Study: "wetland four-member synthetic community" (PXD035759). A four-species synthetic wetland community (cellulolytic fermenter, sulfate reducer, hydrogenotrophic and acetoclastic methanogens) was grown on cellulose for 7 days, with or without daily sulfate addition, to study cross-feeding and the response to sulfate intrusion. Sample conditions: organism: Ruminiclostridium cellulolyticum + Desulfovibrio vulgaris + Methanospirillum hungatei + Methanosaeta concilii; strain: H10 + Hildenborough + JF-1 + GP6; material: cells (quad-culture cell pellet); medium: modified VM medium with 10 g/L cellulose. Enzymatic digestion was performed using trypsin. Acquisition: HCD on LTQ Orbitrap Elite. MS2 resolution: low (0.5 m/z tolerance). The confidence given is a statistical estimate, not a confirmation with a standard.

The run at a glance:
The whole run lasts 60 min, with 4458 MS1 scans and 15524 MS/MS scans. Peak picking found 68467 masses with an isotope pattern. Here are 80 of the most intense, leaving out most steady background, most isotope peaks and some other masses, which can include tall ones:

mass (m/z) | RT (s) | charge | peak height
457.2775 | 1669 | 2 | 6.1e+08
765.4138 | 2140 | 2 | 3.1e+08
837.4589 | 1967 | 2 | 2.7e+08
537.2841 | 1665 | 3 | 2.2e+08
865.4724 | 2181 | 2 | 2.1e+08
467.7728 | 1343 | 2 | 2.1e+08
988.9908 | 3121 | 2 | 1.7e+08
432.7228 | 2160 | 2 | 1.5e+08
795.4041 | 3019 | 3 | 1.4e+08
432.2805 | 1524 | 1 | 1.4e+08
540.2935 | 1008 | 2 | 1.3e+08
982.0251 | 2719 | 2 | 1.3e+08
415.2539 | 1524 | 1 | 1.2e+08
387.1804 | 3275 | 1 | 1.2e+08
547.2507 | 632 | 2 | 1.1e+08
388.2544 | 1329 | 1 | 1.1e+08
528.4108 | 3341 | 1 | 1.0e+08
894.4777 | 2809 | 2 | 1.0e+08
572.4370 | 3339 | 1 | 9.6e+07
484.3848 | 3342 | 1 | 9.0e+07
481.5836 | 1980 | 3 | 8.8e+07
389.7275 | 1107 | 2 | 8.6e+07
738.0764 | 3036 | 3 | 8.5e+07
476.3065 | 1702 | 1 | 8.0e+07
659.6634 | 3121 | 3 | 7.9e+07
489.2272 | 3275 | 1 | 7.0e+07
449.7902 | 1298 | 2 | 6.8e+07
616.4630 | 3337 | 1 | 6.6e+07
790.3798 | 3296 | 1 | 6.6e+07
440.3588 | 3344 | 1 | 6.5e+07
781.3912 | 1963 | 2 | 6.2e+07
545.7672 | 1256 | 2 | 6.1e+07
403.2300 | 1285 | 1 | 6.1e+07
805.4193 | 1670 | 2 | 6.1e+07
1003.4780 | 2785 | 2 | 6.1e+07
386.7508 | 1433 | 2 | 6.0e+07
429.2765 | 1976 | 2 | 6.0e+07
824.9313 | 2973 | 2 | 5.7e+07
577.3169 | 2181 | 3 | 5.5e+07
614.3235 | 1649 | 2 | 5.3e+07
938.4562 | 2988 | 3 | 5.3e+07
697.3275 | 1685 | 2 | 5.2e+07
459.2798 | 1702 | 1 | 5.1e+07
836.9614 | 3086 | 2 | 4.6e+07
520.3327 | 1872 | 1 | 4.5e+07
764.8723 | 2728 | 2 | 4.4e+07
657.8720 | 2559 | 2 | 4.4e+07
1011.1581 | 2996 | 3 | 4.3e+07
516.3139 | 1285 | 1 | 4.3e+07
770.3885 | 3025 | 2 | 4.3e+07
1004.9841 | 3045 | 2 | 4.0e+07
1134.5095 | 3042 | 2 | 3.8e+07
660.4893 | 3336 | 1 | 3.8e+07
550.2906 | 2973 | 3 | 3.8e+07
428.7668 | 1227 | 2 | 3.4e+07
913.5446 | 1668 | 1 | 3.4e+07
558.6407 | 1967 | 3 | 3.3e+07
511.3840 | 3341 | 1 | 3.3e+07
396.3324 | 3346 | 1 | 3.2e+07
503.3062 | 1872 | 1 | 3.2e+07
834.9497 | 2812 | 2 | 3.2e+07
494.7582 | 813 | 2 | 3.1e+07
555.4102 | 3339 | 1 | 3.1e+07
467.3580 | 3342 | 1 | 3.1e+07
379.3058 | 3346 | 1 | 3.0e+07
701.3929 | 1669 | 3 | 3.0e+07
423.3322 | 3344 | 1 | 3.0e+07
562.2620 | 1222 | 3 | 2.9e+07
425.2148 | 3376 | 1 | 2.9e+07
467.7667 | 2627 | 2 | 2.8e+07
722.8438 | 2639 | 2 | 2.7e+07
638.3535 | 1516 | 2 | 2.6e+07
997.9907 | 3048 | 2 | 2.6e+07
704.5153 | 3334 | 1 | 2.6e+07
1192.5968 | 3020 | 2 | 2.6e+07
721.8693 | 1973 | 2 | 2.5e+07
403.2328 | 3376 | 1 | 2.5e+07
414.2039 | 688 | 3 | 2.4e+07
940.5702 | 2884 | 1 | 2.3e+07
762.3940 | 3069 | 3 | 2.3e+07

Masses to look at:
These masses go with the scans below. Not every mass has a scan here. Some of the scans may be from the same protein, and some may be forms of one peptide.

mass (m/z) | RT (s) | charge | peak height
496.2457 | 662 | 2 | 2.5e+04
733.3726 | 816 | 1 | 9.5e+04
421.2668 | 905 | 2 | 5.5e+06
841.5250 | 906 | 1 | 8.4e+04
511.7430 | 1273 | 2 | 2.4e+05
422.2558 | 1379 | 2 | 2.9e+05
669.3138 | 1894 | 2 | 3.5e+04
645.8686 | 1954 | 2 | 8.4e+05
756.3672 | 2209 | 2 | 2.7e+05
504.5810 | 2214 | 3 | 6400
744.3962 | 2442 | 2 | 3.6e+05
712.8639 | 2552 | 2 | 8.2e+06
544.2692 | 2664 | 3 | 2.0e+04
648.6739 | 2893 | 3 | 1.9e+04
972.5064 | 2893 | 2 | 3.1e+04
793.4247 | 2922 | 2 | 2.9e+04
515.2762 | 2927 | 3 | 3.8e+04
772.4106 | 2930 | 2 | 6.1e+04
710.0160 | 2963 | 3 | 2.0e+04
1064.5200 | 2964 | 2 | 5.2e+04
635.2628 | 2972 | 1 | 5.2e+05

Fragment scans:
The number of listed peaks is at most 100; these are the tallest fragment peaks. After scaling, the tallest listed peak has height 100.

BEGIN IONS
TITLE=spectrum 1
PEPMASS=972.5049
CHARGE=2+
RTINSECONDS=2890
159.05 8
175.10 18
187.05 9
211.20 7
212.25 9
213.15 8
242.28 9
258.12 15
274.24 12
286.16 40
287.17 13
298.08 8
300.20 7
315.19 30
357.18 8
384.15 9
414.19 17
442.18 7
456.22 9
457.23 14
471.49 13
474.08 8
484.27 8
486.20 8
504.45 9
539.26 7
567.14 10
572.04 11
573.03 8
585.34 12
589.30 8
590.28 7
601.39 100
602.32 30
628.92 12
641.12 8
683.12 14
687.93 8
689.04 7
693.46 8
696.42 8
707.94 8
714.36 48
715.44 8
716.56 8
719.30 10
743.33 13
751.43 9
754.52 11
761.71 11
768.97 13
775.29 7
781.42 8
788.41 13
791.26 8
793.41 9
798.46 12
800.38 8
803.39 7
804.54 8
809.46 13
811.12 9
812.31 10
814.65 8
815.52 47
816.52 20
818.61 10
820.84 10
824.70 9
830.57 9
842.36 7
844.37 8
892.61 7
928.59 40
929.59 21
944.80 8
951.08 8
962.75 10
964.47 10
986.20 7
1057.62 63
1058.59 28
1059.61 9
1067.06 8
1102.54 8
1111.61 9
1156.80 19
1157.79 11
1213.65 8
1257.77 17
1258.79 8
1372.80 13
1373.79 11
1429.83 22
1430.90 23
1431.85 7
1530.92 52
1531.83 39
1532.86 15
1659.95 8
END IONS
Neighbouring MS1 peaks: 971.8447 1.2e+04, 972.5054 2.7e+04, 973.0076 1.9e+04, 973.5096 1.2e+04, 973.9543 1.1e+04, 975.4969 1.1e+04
Explained peaks:
| m/z | ion |
|---|---|
| 175.10 | y1 |
| 274.24 | y2 |
| 504.45 | y4 |
| 601.39 | y5 |
| 714.36 | y6 |
| 815.52 | y7 |
| 928.59 | y8 |
| 1057.62 | y9 |
| 1156.80 | y10 |
| 1257.77 | y11 |
| 1372.80 | y12 |
| 1429.83 | y13 |
| 1530.92 | y14 |
| 286.16 | b2 |
| 414.19 | b3 |
| 788.41 | b7 |
| 696.42 | y6-H2O |
| 798.46 | y7-NH3 |
| 1111.61 | b10-H2O |
| 1213.65 | b11-NH3 |
| 258.12 | a2 |
| 159.05 | Imm-W |
| 602.32 | y5 M+1 |
| 816.52 | y7 M+1 |
| 929.59 | y8 M+1 |
| 1058.59 | y9 M+1 |
| 1157.79 | y10 M+1 |
| 1258.79 | y11 M+1 |
| 1373.79 | y12 M+1 |
| 1430.90 | y13 M+1 |
| 1531.83 | y14 M+1 |
Best candidate: VWQTGDTVELTLPTEVR
Estimated confidence: 0.99

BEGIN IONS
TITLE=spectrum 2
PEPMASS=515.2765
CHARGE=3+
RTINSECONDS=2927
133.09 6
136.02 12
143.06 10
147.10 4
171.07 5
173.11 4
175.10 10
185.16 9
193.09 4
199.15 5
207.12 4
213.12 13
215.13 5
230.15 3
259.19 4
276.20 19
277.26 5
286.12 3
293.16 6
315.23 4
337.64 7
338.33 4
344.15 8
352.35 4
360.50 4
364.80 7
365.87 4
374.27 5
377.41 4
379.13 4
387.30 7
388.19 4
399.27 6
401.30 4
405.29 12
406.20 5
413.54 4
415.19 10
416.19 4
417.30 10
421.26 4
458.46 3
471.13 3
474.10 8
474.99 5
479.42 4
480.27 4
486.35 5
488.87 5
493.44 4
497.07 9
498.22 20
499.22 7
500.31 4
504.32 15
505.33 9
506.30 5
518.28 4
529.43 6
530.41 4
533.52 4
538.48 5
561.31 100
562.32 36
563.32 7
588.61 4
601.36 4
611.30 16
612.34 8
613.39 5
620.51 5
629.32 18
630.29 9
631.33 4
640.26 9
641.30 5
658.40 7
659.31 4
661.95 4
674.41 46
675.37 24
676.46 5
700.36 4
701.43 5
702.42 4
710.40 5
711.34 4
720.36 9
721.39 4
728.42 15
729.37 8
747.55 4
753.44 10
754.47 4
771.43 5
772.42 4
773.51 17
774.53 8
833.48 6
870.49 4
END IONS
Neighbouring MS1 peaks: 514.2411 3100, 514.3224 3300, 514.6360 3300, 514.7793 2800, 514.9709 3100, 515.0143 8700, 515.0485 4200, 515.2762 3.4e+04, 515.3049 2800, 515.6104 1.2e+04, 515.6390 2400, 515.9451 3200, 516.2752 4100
Explained peaks:
| m/z | ion |
|---|---|
| 175.10 | y1 |
| 276.20 | y2 |
| 405.29 | y3 |
| 504.32 | y4 |
| 561.31 | y5 |
| 674.41 | y6 |
| 773.51 | y7 |
| 143.06 | b2 |
| 658.40 | b7 |
| 771.43 | b8 |
| 870.49 | b9 |
| 640.26 | b7-H2O |
| 562.32 | y5 M+1 |
| 675.37 | y6 M+1 |
| 774.53 | y7 M+1 |
Best candidate: AAPDMATIVLGVETR
Estimated confidence: 0.99

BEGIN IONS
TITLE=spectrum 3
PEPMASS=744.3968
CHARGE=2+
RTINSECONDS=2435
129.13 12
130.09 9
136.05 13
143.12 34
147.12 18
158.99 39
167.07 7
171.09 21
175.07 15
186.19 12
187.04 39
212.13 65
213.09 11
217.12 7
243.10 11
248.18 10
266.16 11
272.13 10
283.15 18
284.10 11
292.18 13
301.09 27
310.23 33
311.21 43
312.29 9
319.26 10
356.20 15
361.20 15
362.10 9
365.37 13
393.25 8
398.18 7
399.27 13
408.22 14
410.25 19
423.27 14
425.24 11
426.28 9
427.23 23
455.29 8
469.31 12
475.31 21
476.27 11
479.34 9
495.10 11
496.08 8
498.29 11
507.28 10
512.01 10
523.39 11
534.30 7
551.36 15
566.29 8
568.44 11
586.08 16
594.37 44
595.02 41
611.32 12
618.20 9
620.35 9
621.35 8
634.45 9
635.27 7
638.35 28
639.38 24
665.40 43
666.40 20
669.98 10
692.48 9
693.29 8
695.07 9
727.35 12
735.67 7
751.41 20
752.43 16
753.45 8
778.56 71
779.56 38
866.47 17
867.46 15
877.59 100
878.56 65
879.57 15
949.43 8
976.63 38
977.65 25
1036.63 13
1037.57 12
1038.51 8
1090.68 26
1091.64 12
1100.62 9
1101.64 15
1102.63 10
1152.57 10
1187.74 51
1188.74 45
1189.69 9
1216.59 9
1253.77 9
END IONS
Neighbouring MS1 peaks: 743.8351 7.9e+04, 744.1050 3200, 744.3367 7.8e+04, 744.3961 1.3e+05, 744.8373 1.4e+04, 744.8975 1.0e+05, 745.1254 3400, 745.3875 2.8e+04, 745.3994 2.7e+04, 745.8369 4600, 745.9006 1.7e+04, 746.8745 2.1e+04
Explained peaks:
| m/z | ion |
|---|---|
| 147.12 | y1 |
| 310.23 | y2 |
| 423.27 | y3 |
| 551.36 | y4 |
| 665.40 | y5 |
| 778.56 | y6 |
| 877.59 | y7 |
| 976.63 | y8 |
| 1090.68 | y9 |
| 1187.74 | y10 |
| 594.37 | y10²⁺ |
| 187.04 | b2 |
| 301.09 | b3 |
| 398.18 | b4 |
| 611.32 | b6 |
| 129.13 | y1-H2O |
| 292.18 | y2-H2O |
| 534.30 | y4-NH3 |
| 283.15 | b3-H2O |
| 692.48 | b7-H2O |
| 158.99 | a2 |
| 735.67 | precursor-H2O²⁺ |
| 136.05 | Imm-Y |
| 666.40 | y5 M+1 |
| 779.56 | y6 M+1 |
| 878.56 | y7 M+1 |
| 977.65 | y8 M+1 |
| 1091.64 | y9 M+1 |
| 1188.74 | y10 M+1 |
Best candidate: DANPNVVLNQLYK
Estimated confidence: 0.99

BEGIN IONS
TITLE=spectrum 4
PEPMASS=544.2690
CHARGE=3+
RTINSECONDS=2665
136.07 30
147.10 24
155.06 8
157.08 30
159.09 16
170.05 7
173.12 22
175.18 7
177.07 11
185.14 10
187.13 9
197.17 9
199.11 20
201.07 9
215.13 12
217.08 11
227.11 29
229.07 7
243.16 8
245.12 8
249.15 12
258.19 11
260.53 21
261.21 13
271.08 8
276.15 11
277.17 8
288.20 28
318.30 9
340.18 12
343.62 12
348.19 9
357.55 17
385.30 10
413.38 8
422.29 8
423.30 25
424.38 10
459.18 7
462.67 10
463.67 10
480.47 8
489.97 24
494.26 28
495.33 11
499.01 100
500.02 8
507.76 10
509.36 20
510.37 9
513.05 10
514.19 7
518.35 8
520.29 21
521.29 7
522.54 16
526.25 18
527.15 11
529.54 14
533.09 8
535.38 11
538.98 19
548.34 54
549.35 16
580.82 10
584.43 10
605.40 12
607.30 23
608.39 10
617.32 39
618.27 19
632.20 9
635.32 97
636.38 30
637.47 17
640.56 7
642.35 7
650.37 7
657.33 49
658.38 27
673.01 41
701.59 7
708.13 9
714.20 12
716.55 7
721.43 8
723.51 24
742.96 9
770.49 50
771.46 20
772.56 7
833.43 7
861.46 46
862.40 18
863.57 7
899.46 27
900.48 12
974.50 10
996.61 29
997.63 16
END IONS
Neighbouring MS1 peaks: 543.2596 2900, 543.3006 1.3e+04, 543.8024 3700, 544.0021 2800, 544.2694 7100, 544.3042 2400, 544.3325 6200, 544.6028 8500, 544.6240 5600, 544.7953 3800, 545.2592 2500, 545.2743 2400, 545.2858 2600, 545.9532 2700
Explained peaks:
| m/z | ion |
|---|---|
| 147.10 | y1 |
| 276.15 | y2 |
| 423.30 | y3 |
| 494.26 | y4 |
| 657.33 | y5 |
| 770.49 | y6 |
| 899.46 | y7 |
| 996.61 | y8 |
| 499.01 | y8²⁺ |
| 288.20 | b2 |
| 385.30 | b3 |
| 548.34 | b4 |
| 635.32 | b5 |
| 318.30 | b5²⁺ |
| 861.46 | b7 |
| 974.50 | b8 |
| 742.96 | b12²⁺ |
| 258.19 | y2-H2O |
| 617.32 | b5-H2O |
| 422.29 | b7-H2O²⁺ |
| 520.29 | a4 |
| 607.30 | a5 |
| 136.07 | Imm-Y |
| 424.38 | y3 M+1 |
| 495.33 | y4 M+1 |
| 549.35 | b4 M+1 |
| 618.27 | b5-H2O M+1 |
| 636.38 | b5 M+1 |
| 658.38 | y5 M+1 |
| 771.46 | y6 M+1 |
| 862.40 | b7 M+1 |
| 900.48 | y7 M+1 |
| 997.63 | y8 M+1 |
Best candidate: RMPYSPELYAFEK
Estimated confidence: 0.99

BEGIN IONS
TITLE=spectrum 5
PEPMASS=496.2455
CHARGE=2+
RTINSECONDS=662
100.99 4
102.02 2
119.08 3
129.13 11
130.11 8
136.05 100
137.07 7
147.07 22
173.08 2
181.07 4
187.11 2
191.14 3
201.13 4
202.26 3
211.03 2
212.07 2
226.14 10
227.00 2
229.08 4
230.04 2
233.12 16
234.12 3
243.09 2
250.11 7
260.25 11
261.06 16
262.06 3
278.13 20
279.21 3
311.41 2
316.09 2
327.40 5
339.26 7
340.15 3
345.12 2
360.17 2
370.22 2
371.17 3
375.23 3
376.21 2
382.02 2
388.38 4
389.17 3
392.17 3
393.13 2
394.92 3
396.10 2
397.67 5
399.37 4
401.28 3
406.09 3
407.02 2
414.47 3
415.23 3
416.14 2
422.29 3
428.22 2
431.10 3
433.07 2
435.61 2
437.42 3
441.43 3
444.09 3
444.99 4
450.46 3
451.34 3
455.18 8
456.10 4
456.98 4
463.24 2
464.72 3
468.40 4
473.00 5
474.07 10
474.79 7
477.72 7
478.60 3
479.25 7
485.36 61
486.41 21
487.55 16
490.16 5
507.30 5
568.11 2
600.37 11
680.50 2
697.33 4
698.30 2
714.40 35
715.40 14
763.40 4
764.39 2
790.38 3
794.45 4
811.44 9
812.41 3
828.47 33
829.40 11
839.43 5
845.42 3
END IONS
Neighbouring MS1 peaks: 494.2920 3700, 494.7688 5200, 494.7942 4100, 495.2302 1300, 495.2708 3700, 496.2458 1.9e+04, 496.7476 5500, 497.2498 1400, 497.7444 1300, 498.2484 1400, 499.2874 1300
Explained peaks:
| m/z | ion |
|---|---|
| 147.07 | y1 |
| 260.25 | y2 |
| 388.38 | y3 |
| 485.36 | y4 |
| 600.37 | y5 |
| 714.40 | y6 |
| 828.47 | y7 |
| 278.13 | b2 |
| 392.17 | b3 |
| 507.30 | b4 |
| 845.42 | b7 |
| 129.13 | y1-H2O |
| 811.44 | y7-NH3 |
| 261.06 | b2-NH3 |
| 375.23 | b3-NH3 |
| 490.16 | b4-NH3 |
| 250.11 | a2 |
| 486.41 | y4 M+1 |
| 715.40 | y6 M+1 |
| 812.41 | y7-NH3 M+1 |
| 829.40 | y7 M+1 |
Best candidate: YNNDPQIK
Estimated confidence: 0.99

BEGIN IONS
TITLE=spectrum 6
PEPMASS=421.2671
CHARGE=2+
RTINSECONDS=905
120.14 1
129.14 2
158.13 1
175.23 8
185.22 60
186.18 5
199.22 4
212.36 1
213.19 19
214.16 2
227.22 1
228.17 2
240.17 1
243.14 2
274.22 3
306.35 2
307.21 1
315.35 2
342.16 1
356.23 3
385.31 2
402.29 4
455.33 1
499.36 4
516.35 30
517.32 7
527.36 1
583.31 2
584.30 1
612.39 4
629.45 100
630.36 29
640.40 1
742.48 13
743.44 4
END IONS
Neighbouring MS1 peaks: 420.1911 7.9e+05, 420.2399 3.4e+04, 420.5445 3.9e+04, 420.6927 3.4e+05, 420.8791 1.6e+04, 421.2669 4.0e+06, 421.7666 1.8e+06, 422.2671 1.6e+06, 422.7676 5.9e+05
Explained peaks:
| m/z | ion |
|---|---|
| 175.23 | y1 |
| 274.22 | y2 |
| 402.29 | y3 |
| 516.35 | y4 |
| 629.45 | y5 |
| 742.48 | y6 |
| 213.19 | b2 |
| 499.36 | y4-NH3 |
| 612.39 | y5-NH3 |
| 185.22 | a2 |
| 517.32 | y4 M+1 |
| 630.36 | y5 M+1 |
| 743.44 | y6 M+1 |
Best candidate: VIINQVR
Estimated confidence: 0.99

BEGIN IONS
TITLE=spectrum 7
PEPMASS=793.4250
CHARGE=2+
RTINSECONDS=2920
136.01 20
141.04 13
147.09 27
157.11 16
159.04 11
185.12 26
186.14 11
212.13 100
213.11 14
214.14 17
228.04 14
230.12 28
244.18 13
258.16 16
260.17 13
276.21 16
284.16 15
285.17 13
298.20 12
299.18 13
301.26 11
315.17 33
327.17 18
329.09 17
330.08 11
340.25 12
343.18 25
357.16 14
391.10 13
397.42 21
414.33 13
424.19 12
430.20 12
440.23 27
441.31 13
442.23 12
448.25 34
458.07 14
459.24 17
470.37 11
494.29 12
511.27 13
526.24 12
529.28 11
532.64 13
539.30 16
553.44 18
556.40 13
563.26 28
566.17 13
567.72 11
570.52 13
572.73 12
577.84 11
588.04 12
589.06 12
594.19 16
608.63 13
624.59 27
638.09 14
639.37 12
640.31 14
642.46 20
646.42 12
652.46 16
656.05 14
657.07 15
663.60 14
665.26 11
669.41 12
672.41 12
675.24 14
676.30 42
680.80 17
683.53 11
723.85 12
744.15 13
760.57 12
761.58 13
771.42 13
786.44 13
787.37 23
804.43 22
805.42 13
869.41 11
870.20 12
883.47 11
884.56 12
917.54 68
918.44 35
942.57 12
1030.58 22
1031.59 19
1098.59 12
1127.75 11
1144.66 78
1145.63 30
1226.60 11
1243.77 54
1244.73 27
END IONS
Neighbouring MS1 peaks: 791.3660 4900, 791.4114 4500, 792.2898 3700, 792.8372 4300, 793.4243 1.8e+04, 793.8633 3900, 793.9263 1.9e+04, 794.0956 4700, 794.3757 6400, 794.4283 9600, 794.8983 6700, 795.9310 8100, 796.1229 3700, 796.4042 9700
Explained peaks:
| m/z | ion |
|---|---|
| 147.09 | y1 |
| 276.21 | y2 |
| 391.10 | y3 |
| 448.25 | y4 |
| 563.26 | y5 |
| 676.30 | y6 |
| 804.43 | y7 |
| 917.54 | y8 |
| 459.24 | y8²⁺ |
| 1030.58 | y9 |
| 1144.66 | y10 |
| 1243.77 | y11 |
| 159.04 | b2 |
| 230.12 | b3 |
| 343.18 | b4 |
| 556.40 | b6 |
| 669.41 | b7 |
| 258.16 | y2-H2O |
| 430.20 | y4-H2O |
| 786.44 | y7-H2O |
| 787.37 | y7-NH3 |
| 141.04 | b2-H2O |
| 212.13 | b3-H2O |
| 539.30 | b6-NH3 |
| 315.17 | a4 |
| 414.33 | a5 |
| 805.42 | y7 M+1 |
| 918.44 | y8 M+1 |
| 1145.63 | y10 M+1 |
| 1244.73 | y11 M+1 |
Best candidate: GTAIVNLLQLDGDEK
Estimated confidence: 0.99

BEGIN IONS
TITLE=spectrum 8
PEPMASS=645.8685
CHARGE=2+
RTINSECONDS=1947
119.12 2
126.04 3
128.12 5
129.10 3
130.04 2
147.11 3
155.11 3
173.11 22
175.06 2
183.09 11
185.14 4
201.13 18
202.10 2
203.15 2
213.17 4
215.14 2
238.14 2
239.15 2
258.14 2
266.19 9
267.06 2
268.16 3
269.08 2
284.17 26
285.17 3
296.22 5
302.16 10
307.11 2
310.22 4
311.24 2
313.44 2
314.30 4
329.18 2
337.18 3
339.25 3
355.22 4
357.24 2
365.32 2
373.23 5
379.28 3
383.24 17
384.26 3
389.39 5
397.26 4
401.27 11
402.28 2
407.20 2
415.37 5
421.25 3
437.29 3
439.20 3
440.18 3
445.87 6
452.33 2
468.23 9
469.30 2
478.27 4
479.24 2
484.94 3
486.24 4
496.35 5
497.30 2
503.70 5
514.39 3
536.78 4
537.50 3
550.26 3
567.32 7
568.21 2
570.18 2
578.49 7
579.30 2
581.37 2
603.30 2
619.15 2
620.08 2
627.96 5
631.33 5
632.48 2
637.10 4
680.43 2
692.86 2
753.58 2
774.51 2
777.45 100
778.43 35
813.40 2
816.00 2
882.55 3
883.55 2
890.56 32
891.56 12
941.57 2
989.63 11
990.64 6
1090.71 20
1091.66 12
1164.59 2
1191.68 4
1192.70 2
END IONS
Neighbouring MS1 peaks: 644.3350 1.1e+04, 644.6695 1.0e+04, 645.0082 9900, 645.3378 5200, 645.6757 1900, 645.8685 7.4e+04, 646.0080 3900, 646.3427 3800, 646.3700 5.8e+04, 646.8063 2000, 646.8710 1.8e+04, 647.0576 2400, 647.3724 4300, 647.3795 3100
Explained peaks:
| m/z | ion |
|---|---|
| 147.11 | y1 |
| 310.22 | y2 |
| 439.20 | y3 |
| 567.32 | y4 |
| 680.43 | y5 |
| 777.45 | y6 |
| 890.56 | y7 |
| 445.87 | y7²⁺ |
| 989.63 | y8 |
| 1090.71 | y9 |
| 1191.68 | y10 |
| 201.13 | b2 |
| 302.16 | b3 |
| 401.27 | b4 |
| 514.39 | b5 |
| 421.25 | y3-H2O |
| 550.26 | y4-NH3 |
| 183.09 | b2-H2O |
| 284.17 | b3-H2O |
| 383.24 | b4-H2O |
| 496.35 | b5-H2O |
| 173.11 | a2 |
| 373.23 | a4 |
| 402.28 | b4 M+1 |
| 497.30 | b5-H2O M+1 |
| 568.21 | y4 M+1 |
| 778.43 | y6 M+1 |
| 891.56 | y7 M+1 |
| 990.64 | y8 M+1 |
| 1091.66 | y9 M+1 |
| 1192.70 | y10 M+1 |
Best candidate: VTTVIPIQEYK
Estimated confidence: 0.99

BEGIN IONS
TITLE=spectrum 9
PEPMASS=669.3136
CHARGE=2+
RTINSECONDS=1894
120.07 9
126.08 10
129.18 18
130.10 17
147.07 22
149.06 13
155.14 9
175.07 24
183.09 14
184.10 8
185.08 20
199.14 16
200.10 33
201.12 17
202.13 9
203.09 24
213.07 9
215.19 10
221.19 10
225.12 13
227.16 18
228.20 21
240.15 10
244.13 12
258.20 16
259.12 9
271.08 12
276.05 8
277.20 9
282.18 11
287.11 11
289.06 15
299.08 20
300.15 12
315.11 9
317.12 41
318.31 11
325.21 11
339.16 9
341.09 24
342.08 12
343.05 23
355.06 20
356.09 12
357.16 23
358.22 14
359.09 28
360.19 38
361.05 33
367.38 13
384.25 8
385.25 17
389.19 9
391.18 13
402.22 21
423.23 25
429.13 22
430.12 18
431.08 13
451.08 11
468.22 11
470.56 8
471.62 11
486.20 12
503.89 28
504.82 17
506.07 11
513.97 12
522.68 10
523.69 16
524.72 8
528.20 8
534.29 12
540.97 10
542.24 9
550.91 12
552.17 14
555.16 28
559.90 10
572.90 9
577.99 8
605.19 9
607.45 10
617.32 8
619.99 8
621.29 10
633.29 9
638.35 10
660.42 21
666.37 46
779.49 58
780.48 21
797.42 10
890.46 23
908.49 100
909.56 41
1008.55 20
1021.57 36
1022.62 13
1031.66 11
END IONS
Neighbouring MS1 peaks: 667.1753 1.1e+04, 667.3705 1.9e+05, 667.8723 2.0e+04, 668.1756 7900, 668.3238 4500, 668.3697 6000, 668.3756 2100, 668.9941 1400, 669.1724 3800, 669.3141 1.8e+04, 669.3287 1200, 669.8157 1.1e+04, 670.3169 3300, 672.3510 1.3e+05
Explained peaks:
| m/z | ion |
|---|---|
| 147.07 | y1 |
| 423.23 | y3 |
| 666.37 | y5 |
| 779.49 | y6 |
| 908.49 | y7 |
| 1021.57 | y8 |
| 203.09 | b2 |
| 317.12 | b3 |
| 258.20 | y2-H2O |
| 534.29 | y4-H2O |
| 890.46 | y7-H2O |
| 185.08 | b2-H2O |
| 299.08 | b3-H2O |
| 542.24 | b5-NH3 |
| 175.07 | a2 |
| 289.06 | a3 |
| 402.22 | a4 |
| 660.42 | precursor-H2O²⁺ |
| 120.07 | Imm-F |
| 780.48 | y6 M+1 |
| 909.56 | y7 M+1 |
| 1022.62 | y8 M+1 |
Best candidate: DSNIEINQ[Deamidated]FEK
Estimated confidence: 0.65
Close rivals: DSNIEIN[Deamidated]QFEK - 0.30
Too few site-determining ions to place the modification firmly.

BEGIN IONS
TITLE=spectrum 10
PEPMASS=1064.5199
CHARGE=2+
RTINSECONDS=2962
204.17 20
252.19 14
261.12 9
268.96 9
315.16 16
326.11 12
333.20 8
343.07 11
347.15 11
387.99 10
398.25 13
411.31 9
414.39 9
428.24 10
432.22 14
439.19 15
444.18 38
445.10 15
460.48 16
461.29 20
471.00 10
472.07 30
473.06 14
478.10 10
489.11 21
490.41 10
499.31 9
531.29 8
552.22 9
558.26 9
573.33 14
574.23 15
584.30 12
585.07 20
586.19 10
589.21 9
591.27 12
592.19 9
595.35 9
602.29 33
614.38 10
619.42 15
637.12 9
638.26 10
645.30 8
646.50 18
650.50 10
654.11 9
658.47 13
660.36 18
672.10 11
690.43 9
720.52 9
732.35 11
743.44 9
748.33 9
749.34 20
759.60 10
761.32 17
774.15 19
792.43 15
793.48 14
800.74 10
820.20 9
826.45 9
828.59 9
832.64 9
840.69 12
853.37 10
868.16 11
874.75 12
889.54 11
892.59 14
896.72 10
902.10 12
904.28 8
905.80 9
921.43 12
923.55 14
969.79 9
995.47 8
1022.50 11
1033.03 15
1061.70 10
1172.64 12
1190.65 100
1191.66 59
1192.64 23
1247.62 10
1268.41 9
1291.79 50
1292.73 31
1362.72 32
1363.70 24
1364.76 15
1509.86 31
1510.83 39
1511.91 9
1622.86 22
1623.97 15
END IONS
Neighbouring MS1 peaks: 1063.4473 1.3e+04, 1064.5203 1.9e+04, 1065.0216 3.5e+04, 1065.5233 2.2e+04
Explained peaks:
| m/z | ion |
|---|---|
| 204.17 | y2 |
| 333.20 | y3 |
| 432.22 | y4 |
| 531.29 | y5 |
| 793.48 | y7 |
| 1022.50 | y9 |
| 1190.65 | y11 |
| 1291.79 | y12 |
| 1362.72 | y13 |
| 1509.86 | y14 |
| 1622.86 | y15 |
| 343.07 | b4 |
| 619.42 | b6 |
| 1172.64 | y11-H2O |
| 326.11 | b4-NH3 |
| 489.11 | b5-NH3 |
| 602.29 | b6-NH3 |
| 748.33 | b7-H2O |
| 749.34 | b7-NH3 |
| 591.27 | a6 |
| 315.16 | a4 or y3-H2O |
| 646.50 | y6 or y12²⁺ |
| 921.43 | b9-NH3 or y8 |
| 1191.66 | y11 M+1 |
| 1292.73 | y12 M+1 |
| 1363.70 | y13 M+1 |
| 1623.97 | y15 M+1 |
Best candidate: NGNGYLFATPATQFDVVEGK
Estimated confidence: 0.99

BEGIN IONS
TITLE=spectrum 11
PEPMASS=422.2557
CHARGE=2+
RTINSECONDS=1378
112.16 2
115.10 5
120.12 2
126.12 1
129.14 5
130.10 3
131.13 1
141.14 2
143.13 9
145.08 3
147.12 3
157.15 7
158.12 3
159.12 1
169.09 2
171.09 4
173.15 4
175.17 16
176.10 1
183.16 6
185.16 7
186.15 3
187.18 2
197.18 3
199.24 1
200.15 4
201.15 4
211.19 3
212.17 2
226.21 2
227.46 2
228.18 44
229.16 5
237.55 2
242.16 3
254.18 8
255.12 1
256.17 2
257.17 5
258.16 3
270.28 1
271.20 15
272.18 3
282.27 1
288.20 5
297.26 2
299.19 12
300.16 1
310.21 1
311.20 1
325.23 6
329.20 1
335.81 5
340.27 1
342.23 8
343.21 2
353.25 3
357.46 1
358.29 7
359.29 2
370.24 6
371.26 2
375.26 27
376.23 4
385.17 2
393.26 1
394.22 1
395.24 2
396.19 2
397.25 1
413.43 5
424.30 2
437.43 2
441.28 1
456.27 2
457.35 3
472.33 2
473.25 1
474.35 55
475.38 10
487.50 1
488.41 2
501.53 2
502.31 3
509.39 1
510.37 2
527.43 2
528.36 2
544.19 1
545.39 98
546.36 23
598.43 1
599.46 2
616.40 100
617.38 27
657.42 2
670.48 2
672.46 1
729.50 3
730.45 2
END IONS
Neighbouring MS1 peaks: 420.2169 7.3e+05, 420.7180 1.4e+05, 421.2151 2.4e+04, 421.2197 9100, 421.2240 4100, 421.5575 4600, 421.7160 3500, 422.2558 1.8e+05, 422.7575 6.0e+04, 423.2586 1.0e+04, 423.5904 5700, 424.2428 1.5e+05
Explained peaks:
| m/z | ion |
|---|---|
| 175.17 | y1 |
| 288.20 | y2 |
| 375.26 | y3 |
| 474.35 | y4 |
| 545.39 | y5 |
| 616.40 | y6 |
| 729.50 | y7 |
| 115.10 | b2 |
| 228.18 | b3 |
| 299.19 | b4 |
| 370.24 | b5 |
| 157.15 | y1-H2O |
| 358.29 | y3-NH3 |
| 457.35 | y4-NH3 |
| 200.15 | a3 |
| 342.23 | a5 |
| 271.20 | y2-NH3 or a4 |
| 359.29 | y3-NH3 M+1 |
| 371.26 | b5 M+1 |
| 376.23 | y3 M+1 |
| 475.38 | y4 M+1 |
| 546.36 | y5 M+1 |
| 617.38 | y6 M+1 |
Best candidate: GGLAAVSLR
Estimated confidence: 0.99

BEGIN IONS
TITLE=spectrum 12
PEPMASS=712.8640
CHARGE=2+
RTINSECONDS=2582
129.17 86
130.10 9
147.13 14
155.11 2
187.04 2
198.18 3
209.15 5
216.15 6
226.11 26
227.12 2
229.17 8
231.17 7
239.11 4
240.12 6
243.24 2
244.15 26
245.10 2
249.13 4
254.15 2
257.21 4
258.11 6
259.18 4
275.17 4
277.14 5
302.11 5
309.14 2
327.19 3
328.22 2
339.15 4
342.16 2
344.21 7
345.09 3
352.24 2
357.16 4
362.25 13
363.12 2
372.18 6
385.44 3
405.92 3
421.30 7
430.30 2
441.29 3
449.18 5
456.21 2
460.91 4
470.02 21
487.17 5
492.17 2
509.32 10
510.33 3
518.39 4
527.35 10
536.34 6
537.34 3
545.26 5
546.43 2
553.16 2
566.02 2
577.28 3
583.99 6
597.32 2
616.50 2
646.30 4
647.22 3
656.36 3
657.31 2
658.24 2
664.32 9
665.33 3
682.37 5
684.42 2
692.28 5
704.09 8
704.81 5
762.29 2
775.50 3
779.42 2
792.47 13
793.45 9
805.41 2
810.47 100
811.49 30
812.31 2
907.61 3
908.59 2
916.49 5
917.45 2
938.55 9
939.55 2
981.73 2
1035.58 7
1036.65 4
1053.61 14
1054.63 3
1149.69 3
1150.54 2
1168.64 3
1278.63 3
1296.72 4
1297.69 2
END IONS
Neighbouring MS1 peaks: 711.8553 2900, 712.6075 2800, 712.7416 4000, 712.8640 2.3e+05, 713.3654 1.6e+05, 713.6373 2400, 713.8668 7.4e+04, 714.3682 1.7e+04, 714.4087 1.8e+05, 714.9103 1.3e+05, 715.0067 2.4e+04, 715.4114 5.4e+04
Explained peaks: none made
Best candidate: unassigned

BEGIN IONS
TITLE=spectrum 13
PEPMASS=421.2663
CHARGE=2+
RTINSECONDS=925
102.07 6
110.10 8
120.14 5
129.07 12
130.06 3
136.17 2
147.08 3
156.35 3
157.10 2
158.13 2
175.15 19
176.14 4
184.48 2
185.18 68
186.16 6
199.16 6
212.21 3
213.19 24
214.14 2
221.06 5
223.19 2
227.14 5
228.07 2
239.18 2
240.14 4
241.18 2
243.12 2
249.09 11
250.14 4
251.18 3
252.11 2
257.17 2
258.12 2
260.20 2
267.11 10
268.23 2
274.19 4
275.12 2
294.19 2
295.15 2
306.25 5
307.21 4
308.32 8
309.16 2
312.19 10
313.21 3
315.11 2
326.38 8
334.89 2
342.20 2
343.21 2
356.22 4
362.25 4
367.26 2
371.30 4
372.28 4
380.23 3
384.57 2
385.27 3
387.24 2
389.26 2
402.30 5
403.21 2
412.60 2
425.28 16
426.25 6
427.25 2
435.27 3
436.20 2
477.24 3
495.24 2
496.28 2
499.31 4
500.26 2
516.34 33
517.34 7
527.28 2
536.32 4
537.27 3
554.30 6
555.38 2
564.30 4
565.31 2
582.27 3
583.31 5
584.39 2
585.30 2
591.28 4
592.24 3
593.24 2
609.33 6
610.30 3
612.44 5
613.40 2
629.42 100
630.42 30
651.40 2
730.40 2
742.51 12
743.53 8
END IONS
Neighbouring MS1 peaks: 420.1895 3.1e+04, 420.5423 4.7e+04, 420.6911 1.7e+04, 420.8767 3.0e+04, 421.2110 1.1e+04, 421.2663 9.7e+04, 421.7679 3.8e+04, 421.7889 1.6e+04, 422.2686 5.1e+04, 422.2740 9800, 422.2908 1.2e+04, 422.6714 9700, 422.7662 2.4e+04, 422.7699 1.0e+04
The same precursor as scan 6 and at about the same time. Shared peaks include that scan's b2, y1, y2, y3, y4, y5 and y6.
Explained peaks:
| m/z | ion |
|---|---|
| 175.15 | y1 |
| 274.19 | y2 |
| 402.30 | y3 |
| 516.34 | y4 |
| 629.42 | y5 |
| 742.51 | y6 |
| 213.19 | b2 |
| 326.38 | b3 |
| 158.13 | y1-NH3 |
| 385.27 | y3-NH3 |
| 499.31 | y4-NH3 |
| 308.32 | b3-H2O |
| 185.18 | a2 |
| 500.26 | y4-NH3 M+1 |
| 517.34 | y4 M+1 |
| 630.42 | y5 M+1 |
Best candidate: VIINQVR
Estimated confidence: 0.99

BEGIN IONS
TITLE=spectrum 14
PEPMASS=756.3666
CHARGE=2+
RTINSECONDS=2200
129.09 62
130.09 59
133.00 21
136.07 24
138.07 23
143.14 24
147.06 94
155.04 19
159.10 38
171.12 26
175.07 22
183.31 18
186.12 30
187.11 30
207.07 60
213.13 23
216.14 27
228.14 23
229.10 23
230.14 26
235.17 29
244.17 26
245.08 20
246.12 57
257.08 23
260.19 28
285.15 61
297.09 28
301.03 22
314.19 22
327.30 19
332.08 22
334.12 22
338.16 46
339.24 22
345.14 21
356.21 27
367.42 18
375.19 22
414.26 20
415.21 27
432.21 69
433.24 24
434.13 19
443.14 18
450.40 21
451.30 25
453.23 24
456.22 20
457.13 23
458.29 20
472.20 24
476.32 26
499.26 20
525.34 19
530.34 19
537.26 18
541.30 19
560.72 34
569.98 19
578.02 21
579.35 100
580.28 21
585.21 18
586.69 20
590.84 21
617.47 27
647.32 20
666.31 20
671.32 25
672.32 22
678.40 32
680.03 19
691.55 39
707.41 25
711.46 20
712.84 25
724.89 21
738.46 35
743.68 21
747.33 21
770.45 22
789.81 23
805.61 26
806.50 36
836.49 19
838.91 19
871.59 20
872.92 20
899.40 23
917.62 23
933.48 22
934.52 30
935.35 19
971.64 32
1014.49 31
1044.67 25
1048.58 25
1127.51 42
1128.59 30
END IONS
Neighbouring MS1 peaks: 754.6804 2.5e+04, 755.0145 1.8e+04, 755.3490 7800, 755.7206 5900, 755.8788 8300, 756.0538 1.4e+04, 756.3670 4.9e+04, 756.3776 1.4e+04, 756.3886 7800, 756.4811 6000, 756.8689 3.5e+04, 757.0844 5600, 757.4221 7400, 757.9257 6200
Explained peaks:
| m/z | ion |
|---|---|
| 147.06 | y1 |
| 246.12 | y2 |
| 432.21 | y3 |
| 579.35 | y4 |
| 678.40 | y5 |
| 806.50 | y6 |
| 934.52 | y7 |
| 1048.58 | y8 |
| 235.17 | b2 |
| 933.48 | b8 |
| 129.09 | y1-H2O |
| 228.14 | y2-H2O |
| 414.26 | y3-H2O |
| 415.21 | y3-NH3 |
| 332.08 | b3-H2O |
| 207.07 | a2 |
| 747.33 | precursor-H2O²⁺ |
| 159.10 | Imm-W |
| 433.24 | y3 M+1 |
| 580.28 | y4 M+1 |
| 935.35 | y7 M+1 |
Best candidate: FSDNNQQVFWVK
Estimated confidence: 0.99

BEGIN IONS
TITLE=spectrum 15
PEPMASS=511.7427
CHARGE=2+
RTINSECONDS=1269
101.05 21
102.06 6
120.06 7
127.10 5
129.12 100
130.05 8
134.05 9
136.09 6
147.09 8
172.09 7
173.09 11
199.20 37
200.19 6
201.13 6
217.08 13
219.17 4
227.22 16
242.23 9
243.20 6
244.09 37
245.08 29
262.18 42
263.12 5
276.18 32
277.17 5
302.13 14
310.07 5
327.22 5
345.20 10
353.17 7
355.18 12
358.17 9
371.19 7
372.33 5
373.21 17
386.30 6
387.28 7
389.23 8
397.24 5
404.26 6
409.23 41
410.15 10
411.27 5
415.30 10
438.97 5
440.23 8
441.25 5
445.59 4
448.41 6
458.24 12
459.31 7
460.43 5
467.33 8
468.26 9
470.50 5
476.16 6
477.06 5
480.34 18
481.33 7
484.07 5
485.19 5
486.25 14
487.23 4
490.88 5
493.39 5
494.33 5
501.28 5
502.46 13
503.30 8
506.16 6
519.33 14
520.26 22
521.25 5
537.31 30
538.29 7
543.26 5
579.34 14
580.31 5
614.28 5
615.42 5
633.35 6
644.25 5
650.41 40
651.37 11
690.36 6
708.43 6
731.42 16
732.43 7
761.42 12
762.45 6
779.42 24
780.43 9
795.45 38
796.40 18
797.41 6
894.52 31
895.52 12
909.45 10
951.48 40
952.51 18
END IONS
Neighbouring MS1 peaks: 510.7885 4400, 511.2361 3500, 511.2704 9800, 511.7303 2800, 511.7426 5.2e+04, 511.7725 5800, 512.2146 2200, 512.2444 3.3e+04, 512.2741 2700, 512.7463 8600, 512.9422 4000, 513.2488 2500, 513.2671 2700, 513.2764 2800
Explained peaks:
| m/z | ion |
|---|---|
| 134.05 | y1 |
| 262.18 | y2 |
| 409.23 | y3 |
| 537.31 | y4 |
| 650.41 | y5 |
| 779.42 | y6 |
| 894.52 | y7 |
| 951.48 | y8 |
| 129.12 | b2 |
| 244.09 | b3 |
| 373.21 | b4 |
| 486.25 | b5 |
| 614.28 | b6 |
| 761.42 | b7 |
| 519.33 | y4-H2O |
| 520.26 | y4-NH3 |
| 633.35 | y5-NH3 |
| 355.18 | b4-H2O |
| 468.26 | b5-H2O |
| 101.05 | a2 |
| 345.20 | a4 |
| 458.24 | a5 |
| 120.06 | Imm-F |
| 410.15 | y3 M+1 |
| 487.23 | b5 M+1 |
| 521.25 | y4-NH3 M+1 |
| 538.29 | y4 M+1 |
| 651.37 | y5 M+1 |
| 780.43 | y6 M+1 |
| 895.52 | y7 M+1 |
| 952.51 | y8 M+1 |
Best candidate: AGDELQFKD
Estimated confidence: 0.99

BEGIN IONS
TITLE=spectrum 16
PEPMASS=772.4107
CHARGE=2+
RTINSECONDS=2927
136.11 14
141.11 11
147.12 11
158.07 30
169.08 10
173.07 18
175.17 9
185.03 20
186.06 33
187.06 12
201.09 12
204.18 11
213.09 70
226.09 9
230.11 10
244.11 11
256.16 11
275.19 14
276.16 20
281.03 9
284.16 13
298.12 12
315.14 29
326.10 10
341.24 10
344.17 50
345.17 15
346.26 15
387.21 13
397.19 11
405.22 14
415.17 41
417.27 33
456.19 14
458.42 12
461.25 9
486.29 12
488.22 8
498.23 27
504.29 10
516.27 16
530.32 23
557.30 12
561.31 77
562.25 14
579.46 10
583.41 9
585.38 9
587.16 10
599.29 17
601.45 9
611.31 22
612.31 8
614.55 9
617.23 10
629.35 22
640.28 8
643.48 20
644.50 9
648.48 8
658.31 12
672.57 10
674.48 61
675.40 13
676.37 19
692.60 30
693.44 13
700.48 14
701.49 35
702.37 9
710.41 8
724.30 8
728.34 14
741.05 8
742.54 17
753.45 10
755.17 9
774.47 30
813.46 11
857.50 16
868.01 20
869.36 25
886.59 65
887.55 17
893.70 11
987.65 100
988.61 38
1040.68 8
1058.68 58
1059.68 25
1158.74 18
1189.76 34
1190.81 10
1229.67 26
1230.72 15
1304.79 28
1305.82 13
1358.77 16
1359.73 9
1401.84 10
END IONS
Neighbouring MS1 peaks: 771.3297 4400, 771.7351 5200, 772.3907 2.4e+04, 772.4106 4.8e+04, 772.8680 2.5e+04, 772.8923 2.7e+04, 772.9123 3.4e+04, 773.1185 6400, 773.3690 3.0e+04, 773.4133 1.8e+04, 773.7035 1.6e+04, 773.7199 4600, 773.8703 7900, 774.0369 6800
The same neutral mass as scan 2, at another charge and at about the same time. Shared peaks include scan 2's b7, y1, y2, y3, y4, y5 and y6.
Explained peaks:
| m/z | ion |
|---|---|
| 175.17 | y1 |
| 276.16 | y2 |
| 405.22 | y3 |
| 504.29 | y4 |
| 561.31 | y5 |
| 674.48 | y6 |
| 886.59 | y8 |
| 987.65 | y9 |
| 1058.68 | y10 |
| 1189.76 | y11 |
| 1304.79 | y12 |
| 1401.84 | y13 |
| 701.49 | y13²⁺ |
| 486.29 | b5 |
| 557.30 | b6 |
| 658.31 | b7 |
| 692.60 | y13-H2O²⁺ |
| 640.28 | b7-H2O |
| 753.45 | b8-H2O |
| 387.21 | y3-H2O or y7²⁺ |
| 1040.68 | b11 or y10-H2O |
| 562.25 | y5 M+1 |
| 675.40 | y6 M+1 |
| 887.55 | y8 M+1 |
| 988.61 | y9 M+1 |
| 1059.68 | y10 M+1 |
| 1190.81 | y11 M+1 |
| 1305.82 | y12 M+1 |
Best candidate: AAPDMATIVLGVETR
Estimated confidence: 0.99

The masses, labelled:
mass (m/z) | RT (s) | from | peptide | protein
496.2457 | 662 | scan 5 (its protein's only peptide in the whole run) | YNNDPQIK | Asparagine synthetase domain-containing protein (B8I986) (rests on one peptide)
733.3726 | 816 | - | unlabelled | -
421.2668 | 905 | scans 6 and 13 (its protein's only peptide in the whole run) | VIINQVR | speH (rests on one peptide)
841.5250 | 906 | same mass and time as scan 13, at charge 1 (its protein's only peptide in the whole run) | VIINQVR | speH (rests on one peptide)
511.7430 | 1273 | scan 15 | AGDELQFKD | Signal peptidase I (B8I626)
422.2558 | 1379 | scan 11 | GGLAAVSLR | gyrA
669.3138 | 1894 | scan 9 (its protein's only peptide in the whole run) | DSNIEINQ[Deamidated]FEK (site uncertain) | Transcriptional regulator, XRE family (B8I7L7) (rests on one peptide)
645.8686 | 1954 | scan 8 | VTTVIPIQEYK | gyrA
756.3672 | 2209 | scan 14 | FSDNNQQVFWVK | Signal peptidase I (B8I626)
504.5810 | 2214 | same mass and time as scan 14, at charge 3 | FSDNNQQVFWVK | Signal peptidase I (B8I626)
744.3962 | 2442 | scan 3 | DANPNVVLNQLYK | gyrA
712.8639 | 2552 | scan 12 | unlabelled | -
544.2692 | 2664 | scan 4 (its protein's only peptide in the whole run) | RMPYSPELYAFEK | Transcriptional regulator, XRE family (B8I7L7) (rests on one peptide)
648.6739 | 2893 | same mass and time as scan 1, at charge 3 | VWQTGDTVELTLPTEVR | cellulase (Q0PRN3)
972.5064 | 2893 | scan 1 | VWQTGDTVELTLPTEVR | cellulase (Q0PRN3)
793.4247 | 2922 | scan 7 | GTAIVNLLQLDGDEK | gyrA
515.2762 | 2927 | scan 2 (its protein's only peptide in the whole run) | AAPDMATIVLGVETR | SIMPL domain-containing protein (F4BTC6) (rests on one peptide)
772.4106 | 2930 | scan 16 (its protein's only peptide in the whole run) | AAPDMATIVLGVETR | SIMPL domain-containing protein (F4BTC6) (rests on one peptide)
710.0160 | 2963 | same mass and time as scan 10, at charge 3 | NGNGYLFATPATQFDVVEGK | cellulase (Q0PRN3)
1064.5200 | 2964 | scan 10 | NGNGYLFATPATQFDVVEGK | cellulase (Q0PRN3)
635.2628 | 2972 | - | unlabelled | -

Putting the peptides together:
- Scans 1 and 10: 2 peptides of cellulase (Ccel_1236, Q0PRN3). These scans cover residues 142-161 and 513-529 of its 955 residues.
- Scans 3, 7, 8 and 11: 4 peptides of DNA gyrase subunit A (gyrA, B8I2A6). These scans cover residues 312-324, 589-614 and 642-650 of its 840 residues.
- Scans 4 and 9: 2 peptides of Transcriptional regulator, XRE family (Ccel_2790, B8I7L7). These scans cover residues 77-89 and 108-118 of its 133 residues.
- Scans 14 and 15: 2 peptides of Signal peptidase I (Ccel_2462, B8I626). These scans cover residues 97-108 and 114-122 of its 189 residues.